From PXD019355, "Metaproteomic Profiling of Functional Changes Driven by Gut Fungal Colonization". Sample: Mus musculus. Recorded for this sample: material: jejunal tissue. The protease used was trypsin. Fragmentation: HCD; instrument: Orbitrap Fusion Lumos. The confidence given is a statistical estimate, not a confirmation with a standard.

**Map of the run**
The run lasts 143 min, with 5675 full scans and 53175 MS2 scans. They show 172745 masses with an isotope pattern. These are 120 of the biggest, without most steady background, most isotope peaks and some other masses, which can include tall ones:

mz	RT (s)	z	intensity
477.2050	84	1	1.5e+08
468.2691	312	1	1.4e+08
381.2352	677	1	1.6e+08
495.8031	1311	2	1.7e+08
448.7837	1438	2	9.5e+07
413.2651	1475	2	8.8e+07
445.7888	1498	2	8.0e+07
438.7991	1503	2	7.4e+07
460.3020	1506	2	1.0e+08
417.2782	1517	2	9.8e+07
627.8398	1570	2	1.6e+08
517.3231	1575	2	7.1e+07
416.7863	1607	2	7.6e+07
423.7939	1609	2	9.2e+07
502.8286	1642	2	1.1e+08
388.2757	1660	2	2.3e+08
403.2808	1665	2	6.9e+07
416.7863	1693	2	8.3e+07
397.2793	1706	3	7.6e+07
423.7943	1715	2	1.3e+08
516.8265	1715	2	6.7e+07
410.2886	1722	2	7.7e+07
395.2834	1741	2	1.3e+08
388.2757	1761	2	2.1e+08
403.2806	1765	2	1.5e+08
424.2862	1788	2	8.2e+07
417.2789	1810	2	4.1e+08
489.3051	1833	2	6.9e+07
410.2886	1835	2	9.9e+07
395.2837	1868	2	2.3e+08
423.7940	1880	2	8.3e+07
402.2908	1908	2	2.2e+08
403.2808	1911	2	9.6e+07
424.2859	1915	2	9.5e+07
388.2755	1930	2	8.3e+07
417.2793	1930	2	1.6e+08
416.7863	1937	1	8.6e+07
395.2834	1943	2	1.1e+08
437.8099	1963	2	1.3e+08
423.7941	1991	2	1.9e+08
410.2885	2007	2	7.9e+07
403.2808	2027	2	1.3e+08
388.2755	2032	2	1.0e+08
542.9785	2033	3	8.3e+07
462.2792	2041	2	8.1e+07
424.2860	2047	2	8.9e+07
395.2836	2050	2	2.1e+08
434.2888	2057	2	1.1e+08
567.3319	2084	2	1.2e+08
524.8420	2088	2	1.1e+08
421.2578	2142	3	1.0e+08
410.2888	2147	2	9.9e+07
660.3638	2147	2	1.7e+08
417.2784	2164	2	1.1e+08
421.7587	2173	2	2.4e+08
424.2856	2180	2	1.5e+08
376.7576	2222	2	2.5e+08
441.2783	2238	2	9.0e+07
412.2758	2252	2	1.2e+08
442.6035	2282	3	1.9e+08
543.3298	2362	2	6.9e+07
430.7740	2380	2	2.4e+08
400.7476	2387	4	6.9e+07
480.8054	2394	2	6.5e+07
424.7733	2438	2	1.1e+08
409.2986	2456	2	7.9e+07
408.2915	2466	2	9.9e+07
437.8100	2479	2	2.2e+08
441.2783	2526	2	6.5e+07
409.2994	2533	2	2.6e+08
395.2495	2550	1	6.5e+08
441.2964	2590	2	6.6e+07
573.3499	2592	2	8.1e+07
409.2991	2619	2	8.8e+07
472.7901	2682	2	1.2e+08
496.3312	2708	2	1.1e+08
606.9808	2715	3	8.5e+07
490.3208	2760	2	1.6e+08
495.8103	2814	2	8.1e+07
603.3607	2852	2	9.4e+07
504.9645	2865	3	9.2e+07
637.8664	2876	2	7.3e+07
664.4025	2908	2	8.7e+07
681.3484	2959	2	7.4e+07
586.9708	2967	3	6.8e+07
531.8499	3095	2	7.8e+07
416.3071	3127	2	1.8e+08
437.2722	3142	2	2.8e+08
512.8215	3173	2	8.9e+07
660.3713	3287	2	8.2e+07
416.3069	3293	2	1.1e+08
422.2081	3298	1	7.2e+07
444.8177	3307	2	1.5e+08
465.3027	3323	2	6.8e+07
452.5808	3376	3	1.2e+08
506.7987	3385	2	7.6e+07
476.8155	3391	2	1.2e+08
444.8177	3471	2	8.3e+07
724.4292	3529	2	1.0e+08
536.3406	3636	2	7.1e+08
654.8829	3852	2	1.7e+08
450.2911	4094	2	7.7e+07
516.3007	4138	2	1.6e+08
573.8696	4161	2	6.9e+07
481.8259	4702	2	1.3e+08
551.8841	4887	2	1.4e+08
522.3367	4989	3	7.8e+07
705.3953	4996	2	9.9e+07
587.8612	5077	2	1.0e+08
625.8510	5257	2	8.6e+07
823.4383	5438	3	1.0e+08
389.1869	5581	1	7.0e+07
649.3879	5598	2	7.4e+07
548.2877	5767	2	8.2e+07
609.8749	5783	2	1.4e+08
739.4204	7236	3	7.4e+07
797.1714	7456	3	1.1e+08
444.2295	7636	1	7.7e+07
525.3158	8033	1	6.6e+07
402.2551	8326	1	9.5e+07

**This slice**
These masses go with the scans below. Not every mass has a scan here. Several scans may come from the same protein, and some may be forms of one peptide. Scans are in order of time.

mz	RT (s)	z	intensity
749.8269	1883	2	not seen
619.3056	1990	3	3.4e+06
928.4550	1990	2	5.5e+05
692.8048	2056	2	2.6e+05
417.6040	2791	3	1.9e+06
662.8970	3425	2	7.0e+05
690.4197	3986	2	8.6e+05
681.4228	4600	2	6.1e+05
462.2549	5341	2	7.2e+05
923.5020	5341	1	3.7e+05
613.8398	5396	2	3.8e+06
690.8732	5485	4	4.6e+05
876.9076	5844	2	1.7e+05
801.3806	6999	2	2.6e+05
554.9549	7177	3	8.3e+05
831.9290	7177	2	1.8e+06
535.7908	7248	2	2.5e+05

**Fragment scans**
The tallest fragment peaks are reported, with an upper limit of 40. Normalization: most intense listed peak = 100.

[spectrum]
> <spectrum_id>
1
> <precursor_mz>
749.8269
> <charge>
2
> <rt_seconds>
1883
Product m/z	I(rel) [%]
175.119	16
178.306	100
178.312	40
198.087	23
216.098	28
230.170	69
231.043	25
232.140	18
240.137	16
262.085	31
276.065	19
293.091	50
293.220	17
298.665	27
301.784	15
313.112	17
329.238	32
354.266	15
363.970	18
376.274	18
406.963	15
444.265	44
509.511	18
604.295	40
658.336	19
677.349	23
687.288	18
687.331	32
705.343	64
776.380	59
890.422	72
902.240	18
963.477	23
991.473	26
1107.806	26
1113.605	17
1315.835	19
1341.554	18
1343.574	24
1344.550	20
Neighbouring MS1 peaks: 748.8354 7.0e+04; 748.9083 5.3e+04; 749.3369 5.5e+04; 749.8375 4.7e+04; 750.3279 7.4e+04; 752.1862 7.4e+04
Annotated peaks:
m/z 230.17: whole tag
m/z 276.07: y2-NH3
m/z 293.09: y2
m/z 329.24: b1
m/z 444.27: b2
m/z 604.30: b3
m/z 677.35: a4
m/z 687.33: b4-H2O
m/z 705.34: b4
m/z 776.38: b5
m/z 890.42: b6
m/z 963.48: a7
m/z 991.47: b7
Peptide call: (tmt)-VDC(cam)TANTNTC(cam)N
Probability correct: 99%

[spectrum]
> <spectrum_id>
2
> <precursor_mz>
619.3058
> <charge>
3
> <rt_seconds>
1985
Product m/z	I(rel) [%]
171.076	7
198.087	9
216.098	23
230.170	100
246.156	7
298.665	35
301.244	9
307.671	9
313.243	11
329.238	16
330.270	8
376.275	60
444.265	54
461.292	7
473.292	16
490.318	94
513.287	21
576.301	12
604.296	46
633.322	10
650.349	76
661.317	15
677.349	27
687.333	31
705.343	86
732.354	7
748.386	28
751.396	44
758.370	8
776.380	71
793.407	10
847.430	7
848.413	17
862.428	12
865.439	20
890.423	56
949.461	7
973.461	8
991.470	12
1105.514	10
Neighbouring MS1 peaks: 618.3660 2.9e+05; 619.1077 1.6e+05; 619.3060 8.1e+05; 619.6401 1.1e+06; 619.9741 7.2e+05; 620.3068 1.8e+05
Against scan 1, this peptide measures about 357.26 Da heavier. The peaks in common include scan 1's b1, b2, b3, b4, b5, b6 and b7. Moved by the same mass: scan 1's y2 to 650.35 (y3 here).
Annotated peaks:
m/z 198.09: internal NT-H2O
m/z 216.10: internal NT
m/z 230.17: whole tag
m/z 301.24: a1
m/z 329.24: b1
m/z 376.28: y1
m/z 444.27: b2
m/z 473.29: y2-NH3
m/z 490.32: y2
m/z 576.30: a3
m/z 604.30: b3
m/z 633.32: y3-NH3
m/z 650.35: y3
m/z 677.35: a4
m/z 687.33: b4-H2O
m/z 705.34: b4
m/z 748.39: a5
m/z 751.40: y4
m/z 758.37: b5-H2O
m/z 776.38: b5
m/z 847.43: y5-H2O
m/z 848.41: y5-NH3
m/z 862.43: a6
m/z 865.44: y5
m/z 890.42: b6
m/z 949.46: y6-NH3
m/z 973.46: b7-H2O
m/z 991.47: b7
m/z 1105.51: b8
Peptide call: (tmt)-VDC(cam)TANTNTC(cam)NK(tmt)
Probability correct: 99%

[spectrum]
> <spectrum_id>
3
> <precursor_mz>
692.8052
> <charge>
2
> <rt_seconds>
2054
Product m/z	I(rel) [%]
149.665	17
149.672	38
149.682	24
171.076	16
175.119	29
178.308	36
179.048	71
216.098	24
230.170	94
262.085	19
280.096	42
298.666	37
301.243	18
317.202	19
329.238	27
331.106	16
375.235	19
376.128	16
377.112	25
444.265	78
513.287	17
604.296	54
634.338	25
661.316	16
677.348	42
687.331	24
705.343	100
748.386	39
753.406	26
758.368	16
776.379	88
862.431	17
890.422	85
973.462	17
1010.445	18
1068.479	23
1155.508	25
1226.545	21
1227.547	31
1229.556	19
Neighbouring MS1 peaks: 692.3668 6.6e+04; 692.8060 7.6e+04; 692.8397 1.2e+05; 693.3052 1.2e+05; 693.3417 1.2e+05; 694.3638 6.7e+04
Relative to scan 1, the neutral mass is about 114.04 Da lighter. Shared peaks include scan 1's b1, b2, b3, b4, b5 and b6. Shifted by that mass: that scan's y2 to 179.05 (y1 here).
Annotated peaks:
m/z 179.05: y1
m/z 216.10: internal NT
m/z 230.17: whole tag
m/z 262.09: y2-H2O
m/z 280.10: y2
m/z 301.24: a1
m/z 329.24: b1
m/z 376.13: y3-H2O
m/z 377.11: y3-NH3
m/z 444.27: b2
m/z 604.30: b3
m/z 677.35: a4
m/z 687.33: b4-H2O
m/z 705.34: b4
m/z 748.39: a5
m/z 758.37: b5-H2O
m/z 776.38: b5
m/z 862.43: a6
m/z 890.42: b6
m/z 973.46: b7-H2O
Peptide call: (tmt)-VDC(cam)TANTNTC(cam)
Probability correct: 99%

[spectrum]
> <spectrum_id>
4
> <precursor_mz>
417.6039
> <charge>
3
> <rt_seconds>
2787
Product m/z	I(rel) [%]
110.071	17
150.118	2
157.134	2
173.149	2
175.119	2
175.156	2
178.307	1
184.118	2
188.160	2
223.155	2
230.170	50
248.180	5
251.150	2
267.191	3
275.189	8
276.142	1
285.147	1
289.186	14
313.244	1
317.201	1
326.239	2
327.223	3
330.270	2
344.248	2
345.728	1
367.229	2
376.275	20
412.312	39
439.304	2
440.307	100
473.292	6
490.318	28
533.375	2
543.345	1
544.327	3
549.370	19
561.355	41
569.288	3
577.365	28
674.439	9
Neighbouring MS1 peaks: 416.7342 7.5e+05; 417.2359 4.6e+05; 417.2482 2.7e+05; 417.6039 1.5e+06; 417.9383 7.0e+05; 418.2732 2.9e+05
Annotated peaks:
m/z 110.07: imm(H)
m/z 223.16: internal LH-CO
m/z 230.17: whole tag
m/z 251.15: internal LH
m/z 289.19: b3++
m/z 327.22: b1
m/z 345.73: b4++
m/z 376.28: y1
m/z 412.31: a2
m/z 440.31: b2
m/z 473.29: y2-NH3
m/z 490.32: y2
m/z 543.35: y3-H2O
m/z 544.33: y3-NH3
m/z 549.37: a3
m/z 561.36: y3
m/z 577.37: b3
m/z 674.44: y4
Peptide call: (tmt)-PLHLANK(tmt)
Probability correct: 99%

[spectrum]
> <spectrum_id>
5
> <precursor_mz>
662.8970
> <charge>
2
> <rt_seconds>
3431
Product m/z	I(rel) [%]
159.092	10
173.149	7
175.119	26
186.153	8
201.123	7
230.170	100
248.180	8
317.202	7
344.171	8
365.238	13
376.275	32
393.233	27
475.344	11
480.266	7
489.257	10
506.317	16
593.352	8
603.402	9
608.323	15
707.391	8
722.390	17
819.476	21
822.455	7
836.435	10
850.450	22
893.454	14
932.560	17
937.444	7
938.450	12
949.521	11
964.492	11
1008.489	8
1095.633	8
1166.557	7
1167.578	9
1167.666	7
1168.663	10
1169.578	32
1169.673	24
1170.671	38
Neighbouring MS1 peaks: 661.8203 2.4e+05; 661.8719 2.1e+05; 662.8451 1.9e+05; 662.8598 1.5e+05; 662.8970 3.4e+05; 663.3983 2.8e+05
Annotated peaks:
m/z 230.17: whole tag
m/z 365.24: a1
m/z 376.28: y1
m/z 393.23: b1
m/z 475.34: y2
m/z 506.32: b2
m/z 593.35: b3
m/z 603.40: y3
m/z 722.39: b4
m/z 819.48: y5
m/z 822.46: a5
m/z 850.45: b5
m/z 932.56: y6
m/z 949.52: b6
Peptide call: (tmt)-YLSEQVK(tmt)
Probability correct: 99%

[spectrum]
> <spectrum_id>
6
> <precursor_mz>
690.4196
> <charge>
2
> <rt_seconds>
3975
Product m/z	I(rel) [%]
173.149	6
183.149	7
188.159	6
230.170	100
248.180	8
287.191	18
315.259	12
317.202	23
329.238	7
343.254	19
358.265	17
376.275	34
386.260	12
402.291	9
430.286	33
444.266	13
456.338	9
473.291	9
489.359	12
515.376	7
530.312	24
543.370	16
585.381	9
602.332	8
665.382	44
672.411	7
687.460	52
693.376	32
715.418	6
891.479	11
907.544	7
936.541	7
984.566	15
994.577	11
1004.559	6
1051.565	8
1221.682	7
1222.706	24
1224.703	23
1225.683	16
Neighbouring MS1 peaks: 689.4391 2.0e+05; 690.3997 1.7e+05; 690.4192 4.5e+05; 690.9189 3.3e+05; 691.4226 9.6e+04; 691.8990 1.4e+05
Annotated peaks:
m/z 230.17: whole tag
m/z 287.19: b1
m/z 358.27: a2
m/z 376.28: y1
m/z 386.26: b2
m/z 473.29: b3
m/z 489.36: y2
m/z 530.31: b4
m/z 665.38: a5
m/z 687.46: y4
m/z 693.38: b5
m/z 891.48: b7
m/z 907.54: y6
m/z 994.58: y7
m/z 1004.56: b8
Peptide call: (tmt)-GVSGYPTLK(tmt)
Probability correct: 99%

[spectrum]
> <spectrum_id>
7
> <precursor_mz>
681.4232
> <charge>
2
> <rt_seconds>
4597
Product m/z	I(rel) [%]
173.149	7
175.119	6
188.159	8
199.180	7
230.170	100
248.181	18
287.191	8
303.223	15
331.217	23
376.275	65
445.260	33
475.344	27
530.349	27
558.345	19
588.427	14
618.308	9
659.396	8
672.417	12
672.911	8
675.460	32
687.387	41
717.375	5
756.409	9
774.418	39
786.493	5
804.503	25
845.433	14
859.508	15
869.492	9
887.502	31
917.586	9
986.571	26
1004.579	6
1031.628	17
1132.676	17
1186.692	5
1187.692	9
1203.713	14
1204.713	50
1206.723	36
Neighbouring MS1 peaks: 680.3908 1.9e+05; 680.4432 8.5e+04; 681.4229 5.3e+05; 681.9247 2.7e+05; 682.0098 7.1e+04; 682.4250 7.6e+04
Annotated peaks:
m/z 230.17: whole tag
m/z 303.22: a1
m/z 331.22: b1
m/z 376.28: y1
m/z 445.26: b2
m/z 475.34: y2
m/z 530.35: a3
m/z 558.35: b3
m/z 588.43: y3
m/z 659.40: a4
m/z 672.42: p-H2O++
m/z 672.91: p-NH3++
m/z 675.46: y4
m/z 687.39: b4
m/z 756.41: b5-H2O
m/z 774.42: b5
m/z 786.49: y5-H2O
m/z 804.50: y5
m/z 859.51: a6
m/z 869.49: b6-H2O
m/z 887.50: b6
m/z 917.59: y6
m/z 986.57: b7
m/z 1031.63: y7
Peptide call: (tmt)-TNIESLVK(tmt)
Probability correct: 99%

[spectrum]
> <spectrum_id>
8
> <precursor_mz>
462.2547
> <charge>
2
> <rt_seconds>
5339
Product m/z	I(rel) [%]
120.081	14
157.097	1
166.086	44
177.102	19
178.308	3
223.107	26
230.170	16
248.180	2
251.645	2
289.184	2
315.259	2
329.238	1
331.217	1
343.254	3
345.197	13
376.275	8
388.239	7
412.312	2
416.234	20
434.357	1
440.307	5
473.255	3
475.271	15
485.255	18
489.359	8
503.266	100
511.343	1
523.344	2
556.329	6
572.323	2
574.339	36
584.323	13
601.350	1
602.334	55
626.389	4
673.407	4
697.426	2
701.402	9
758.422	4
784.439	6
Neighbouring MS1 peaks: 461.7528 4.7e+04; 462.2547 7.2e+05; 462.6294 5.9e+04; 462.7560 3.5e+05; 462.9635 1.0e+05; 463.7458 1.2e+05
Annotated peaks:
m/z 120.08: imm(F)
m/z 157.10: internal VG
m/z 166.09: y1
m/z 223.11: y2
m/z 230.17: whole tag
m/z 345.20: b1
m/z 388.24: a2
m/z 416.23: b2
m/z 475.27: a3
m/z 485.26: b3-H2O
m/z 503.27: b3
m/z 574.34: a4
m/z 584.32: b4-H2O
m/z 602.33: b4
m/z 673.41: a5
m/z 701.40: b5
m/z 758.42: b6
Peptide call: (tmt)-DASVVGF
Probability correct: 99%

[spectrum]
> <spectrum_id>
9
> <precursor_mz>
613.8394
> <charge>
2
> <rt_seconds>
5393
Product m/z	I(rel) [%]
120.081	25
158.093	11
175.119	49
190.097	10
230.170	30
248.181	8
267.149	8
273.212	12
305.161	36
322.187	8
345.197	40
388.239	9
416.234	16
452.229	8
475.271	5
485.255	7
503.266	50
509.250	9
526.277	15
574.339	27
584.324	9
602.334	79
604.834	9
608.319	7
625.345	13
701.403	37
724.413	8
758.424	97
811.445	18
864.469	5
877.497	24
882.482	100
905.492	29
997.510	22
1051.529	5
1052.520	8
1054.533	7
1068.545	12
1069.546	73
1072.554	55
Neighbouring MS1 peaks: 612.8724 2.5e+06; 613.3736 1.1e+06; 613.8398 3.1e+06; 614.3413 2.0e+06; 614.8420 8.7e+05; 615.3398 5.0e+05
Compared with scan 8, this peptide measures about 303.17 Da heavier. Shared peaks include scan 8's b1, b2, b3, b4, b5 and b6. Moved by the same mass: that scan's y2 to 526.28 (y4 here).
Annotated peaks:
m/z 120.08: imm(F)
m/z 158.09: y1-NH3
m/z 175.12: y1
m/z 230.17: whole tag
m/z 305.16: y2-NH3
m/z 322.19: y2
m/z 345.20: b1
m/z 388.24: a2
m/z 416.23: b2
m/z 452.23: y3-NH3
m/z 475.27: a3
m/z 485.26: b3-H2O
m/z 503.27: b3
m/z 509.25: y4-NH3
m/z 526.28: y4
m/z 574.34: a4
m/z 584.32: b4-H2O
m/z 602.33: b4
m/z 604.83: p-H2O++
m/z 608.32: y5-NH3
m/z 625.35: y5
m/z 701.40: b5
m/z 724.41: y6
m/z 758.42: b6
m/z 811.45: y7
m/z 864.47: y8-H2O
m/z 877.50: a7
m/z 882.48: y8
m/z 905.49: b7
Peptide call: (tmt)-DASVVGFFR
Probability correct: 99%

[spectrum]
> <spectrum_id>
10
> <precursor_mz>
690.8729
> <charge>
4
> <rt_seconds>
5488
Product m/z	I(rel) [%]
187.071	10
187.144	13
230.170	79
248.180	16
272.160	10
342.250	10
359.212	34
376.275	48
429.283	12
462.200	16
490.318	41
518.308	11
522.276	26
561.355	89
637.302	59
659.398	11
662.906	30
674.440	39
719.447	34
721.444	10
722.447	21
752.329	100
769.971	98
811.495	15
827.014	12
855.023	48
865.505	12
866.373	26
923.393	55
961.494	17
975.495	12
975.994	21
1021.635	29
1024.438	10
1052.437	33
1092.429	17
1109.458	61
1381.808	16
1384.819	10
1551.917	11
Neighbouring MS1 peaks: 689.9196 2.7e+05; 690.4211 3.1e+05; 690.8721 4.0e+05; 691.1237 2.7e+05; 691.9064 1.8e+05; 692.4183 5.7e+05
Compared with scan 4, this peptide measures about 1509.67 Da heavier. Recurring here: that scan's y1, y2, y3 and y4.
Annotated peaks:
m/z 187.07: internal GE
m/z 230.17: whole tag
m/z 272.16: internal GIT
m/z 359.21: b1
m/z 376.28: y1
m/z 490.32: y2
m/z 518.31: internal TIFR
m/z 522.28: b2
m/z 561.36: y3
m/z 637.30: b3
m/z 662.91: y9++
m/z 674.44: y4
m/z 719.45: y10++
m/z 752.33: b4
m/z 769.97: y11++
m/z 811.50: y5
m/z 855.02: y13++
m/z 866.37: b5
m/z 923.39: b6
m/z 975.50: b15++
m/z 975.99: b15++ M+1
m/z 1021.64: y7
m/z 1024.44: a7
m/z 1052.44: b7
m/z 1092.43: b8-NH3
m/z 1109.46: b8
Peptide call: (tmt)-EYDDNGEGITIFRPLHLANK(tmt)
Probability correct: 99%

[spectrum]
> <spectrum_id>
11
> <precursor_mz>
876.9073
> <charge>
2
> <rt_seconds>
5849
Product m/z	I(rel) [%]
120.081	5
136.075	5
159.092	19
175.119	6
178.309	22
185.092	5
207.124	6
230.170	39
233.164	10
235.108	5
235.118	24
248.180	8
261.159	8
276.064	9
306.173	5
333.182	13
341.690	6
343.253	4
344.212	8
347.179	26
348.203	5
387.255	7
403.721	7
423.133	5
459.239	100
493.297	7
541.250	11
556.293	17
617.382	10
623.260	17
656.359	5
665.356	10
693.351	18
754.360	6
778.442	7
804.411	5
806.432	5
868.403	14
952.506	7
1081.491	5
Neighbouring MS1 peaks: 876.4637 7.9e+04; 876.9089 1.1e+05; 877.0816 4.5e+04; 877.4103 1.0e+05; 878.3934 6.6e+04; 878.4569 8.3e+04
Annotated peaks:
m/z 120.08: imm(F)
m/z 136.08: imm(Y)
m/z 230.17: whole tag
m/z 344.21: b1
m/z 348.20: internal PHL
m/z 423.13: internal C(cam)DF
m/z 459.24: b2
m/z 541.25: b7++
m/z 556.29: b3
m/z 623.26: internal PHLC(cam)D
m/z 665.36: a4
m/z 693.35: b4
m/z 778.44: a5
m/z 806.43: b5
m/z 1081.49: b7
Peptide call: (tmt)-NDPHLC(cam)DFIETY
Probability correct: 99%

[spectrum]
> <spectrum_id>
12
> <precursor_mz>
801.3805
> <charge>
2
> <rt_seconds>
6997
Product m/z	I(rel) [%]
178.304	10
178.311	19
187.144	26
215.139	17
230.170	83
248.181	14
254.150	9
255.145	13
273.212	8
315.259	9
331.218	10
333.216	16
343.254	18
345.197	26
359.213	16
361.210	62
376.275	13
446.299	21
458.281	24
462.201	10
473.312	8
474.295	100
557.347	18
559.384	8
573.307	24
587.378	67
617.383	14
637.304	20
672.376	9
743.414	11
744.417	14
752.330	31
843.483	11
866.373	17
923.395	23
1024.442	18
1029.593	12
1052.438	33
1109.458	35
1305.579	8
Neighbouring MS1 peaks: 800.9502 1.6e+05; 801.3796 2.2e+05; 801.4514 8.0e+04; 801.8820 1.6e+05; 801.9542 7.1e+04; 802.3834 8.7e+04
Relative to scan 10, the neutral mass is about 1158.72 Da lighter. Recurring here: scan 10's b1, b3, b4, b5, b6, b7 and b8.
Annotated peaks:
m/z 230.17: whole tag
m/z 331.22: a1
m/z 359.21: b1
m/z 637.30: b3
m/z 752.33: b4
m/z 866.37: b5
m/z 923.40: b6
m/z 1024.44: a7
m/z 1052.44: b7
m/z 1109.46: b8
m/z 1305.58: b10-H2O
Peptide call: (tmt)-EYDDNGEGITIF
Probability correct: 99%

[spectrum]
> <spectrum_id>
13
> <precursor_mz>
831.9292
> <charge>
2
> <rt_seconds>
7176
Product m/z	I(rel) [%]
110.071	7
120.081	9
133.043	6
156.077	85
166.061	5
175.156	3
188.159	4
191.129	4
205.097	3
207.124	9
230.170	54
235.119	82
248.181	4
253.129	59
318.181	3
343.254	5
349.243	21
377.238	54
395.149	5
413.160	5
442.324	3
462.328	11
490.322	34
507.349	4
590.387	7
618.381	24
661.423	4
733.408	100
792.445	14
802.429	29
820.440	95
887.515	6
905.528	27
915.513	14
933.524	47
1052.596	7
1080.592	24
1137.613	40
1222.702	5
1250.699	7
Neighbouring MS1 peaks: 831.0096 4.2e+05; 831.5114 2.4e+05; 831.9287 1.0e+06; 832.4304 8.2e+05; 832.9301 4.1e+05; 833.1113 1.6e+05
Annotated peaks:
m/z 110.07: imm(H)
m/z 120.08: imm(F)
m/z 133.04: imm(C(cam))
m/z 156.08: y1
m/z 205.10: internal FG
m/z 230.17: whole tag
m/z 235.12: y2-H2O
m/z 253.13: y2
m/z 318.18: internal IFG
m/z 349.24: a1
m/z 377.24: b1
m/z 395.15: y3-H2O
m/z 413.16: y3
m/z 462.33: a2
m/z 490.32: b2
m/z 590.39: a3
m/z 618.38: b3
m/z 733.41: b4
m/z 792.45: a5
m/z 802.43: b5-H2O
m/z 820.44: b5
m/z 905.53: a6
m/z 915.51: b6-H2O
m/z 933.52: b6
m/z 1052.60: a7
m/z 1080.59: b7
m/z 1137.61: b8
m/z 1222.70: a9
m/z 1250.70: b9
Peptide call: (tmt)-FIQDSIFGLC(cam)PH
Probability correct: 99%

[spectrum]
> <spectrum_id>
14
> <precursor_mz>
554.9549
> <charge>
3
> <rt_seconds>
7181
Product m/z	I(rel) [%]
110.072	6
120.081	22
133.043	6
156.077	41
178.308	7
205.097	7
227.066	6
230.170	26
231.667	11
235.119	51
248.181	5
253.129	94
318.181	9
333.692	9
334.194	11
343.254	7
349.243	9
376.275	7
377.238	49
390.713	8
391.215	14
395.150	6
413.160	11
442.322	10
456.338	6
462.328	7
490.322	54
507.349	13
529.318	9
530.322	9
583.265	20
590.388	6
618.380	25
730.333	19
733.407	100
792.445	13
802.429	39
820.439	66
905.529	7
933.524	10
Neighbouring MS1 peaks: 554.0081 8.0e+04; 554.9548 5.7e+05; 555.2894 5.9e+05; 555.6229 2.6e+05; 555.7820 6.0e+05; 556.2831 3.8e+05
The same neutral mass as scan 13, at another charge and at about the same time. Shared peaks include scan 13's b2, b3, b4, b5, b6, y1, y2 and y3.
Annotated peaks:
m/z 110.07: imm(H)
m/z 120.08: imm(F)
m/z 133.04: imm(C(cam))
m/z 156.08: y1
m/z 205.10: internal FG
m/z 230.17: whole tag
m/z 235.12: y2-H2O
m/z 253.13: y2
m/z 318.18: internal IFG
m/z 349.24: a1
m/z 377.24: b1
m/z 395.15: y3-H2O
m/z 413.16: y3
m/z 462.33: a2
m/z 490.32: b2
m/z 583.27: y5
m/z 590.39: a3
m/z 618.38: b3
m/z 730.33: y6
m/z 733.41: b4
m/z 792.45: a5
m/z 802.43: b5-H2O
m/z 820.44: b5
m/z 905.53: a6
m/z 933.52: b6
Peptide call: (tmt)-FIQDSIFGLC(cam)PH
Probability correct: 99%

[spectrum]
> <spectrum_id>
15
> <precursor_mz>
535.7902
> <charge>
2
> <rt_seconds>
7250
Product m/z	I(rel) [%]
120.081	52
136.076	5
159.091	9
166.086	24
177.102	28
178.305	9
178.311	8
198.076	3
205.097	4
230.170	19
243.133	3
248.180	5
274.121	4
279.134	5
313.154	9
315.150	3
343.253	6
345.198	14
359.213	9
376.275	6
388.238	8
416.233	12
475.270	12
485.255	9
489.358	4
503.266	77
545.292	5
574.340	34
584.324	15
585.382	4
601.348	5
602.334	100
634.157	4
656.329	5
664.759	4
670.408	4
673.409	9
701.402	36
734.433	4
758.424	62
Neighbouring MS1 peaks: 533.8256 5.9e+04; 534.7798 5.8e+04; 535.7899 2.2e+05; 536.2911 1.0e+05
Against scan 8, this peptide measures about 147.07 Da heavier. Shared peaks include scan 8's b1, b2, b3, b4, b5, b6 and y1.
Annotated peaks:
m/z 120.08: imm(F)
m/z 166.09: y1
m/z 177.10: internal GF-CO
m/z 205.10: internal GF
m/z 230.17: whole tag
m/z 313.15: y2
m/z 345.20: b1
m/z 388.24: a2
m/z 416.23: b2
m/z 475.27: a3
m/z 485.26: b3-H2O
m/z 503.27: b3
m/z 574.34: a4
m/z 584.32: b4-H2O
m/z 602.33: b4
m/z 673.41: a5
m/z 701.40: b5
m/z 758.42: b6
Peptide call: (tmt)-DASVVGFF
Probability correct: 99%

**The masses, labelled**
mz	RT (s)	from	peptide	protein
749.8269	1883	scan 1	(tmt)-VDC(cam)TANTNTC(cam)N	Pdia3
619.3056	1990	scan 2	(tmt)-VDC(cam)TANTNTC(cam)NK(tmt)	Pdia3
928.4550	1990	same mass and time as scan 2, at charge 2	(tmt)-VDC(cam)TANTNTC(cam)NK(tmt)	Pdia3
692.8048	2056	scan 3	(tmt)-VDC(cam)TANTNTC(cam)	Pdia3
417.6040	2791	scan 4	(tmt)-PLHLANK(tmt)	Pdia3
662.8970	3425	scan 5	(tmt)-YLSEQVK(tmt)	Fth1
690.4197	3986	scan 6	(tmt)-GVSGYPTLK(tmt)	Pdia3
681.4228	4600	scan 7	(tmt)-TNIESLVK(tmt)	Pdia3
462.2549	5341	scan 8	(tmt)-DASVVGF	Pdia3
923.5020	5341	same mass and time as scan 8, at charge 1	(tmt)-DASVVGF	Pdia3
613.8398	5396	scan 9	(tmt)-DASVVGFFR	Pdia3
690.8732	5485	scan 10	(tmt)-EYDDNGEGITIFRPLHLANK(tmt)	Pdia3
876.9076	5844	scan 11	(tmt)-NDPHLC(cam)DFIETY	Fth1
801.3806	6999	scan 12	(tmt)-EYDDNGEGITIF	Pdia3
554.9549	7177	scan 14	(tmt)-FIQDSIFGLC(cam)PH	Pdia3
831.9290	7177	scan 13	(tmt)-FIQDSIFGLC(cam)PH	Pdia3
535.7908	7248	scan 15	(tmt)-DASVVGFF	Pdia3

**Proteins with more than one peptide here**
- Scans 1, 2, 3, 4, 6, 7, 8, 9, 10, 12, 13, 14 and 15: 12 peptides of Protein disulfide-isomerase A3 (Pdia3, P27773). These scans cover residues 83-94, 96-104, 153-161, 187-214 and 235-246 of its 505 residues.
- Scans 5 and 11: 2 peptides of Ferritin heavy chain (Fth1, P09528). These scans cover residues 126-144 of its 182 residues.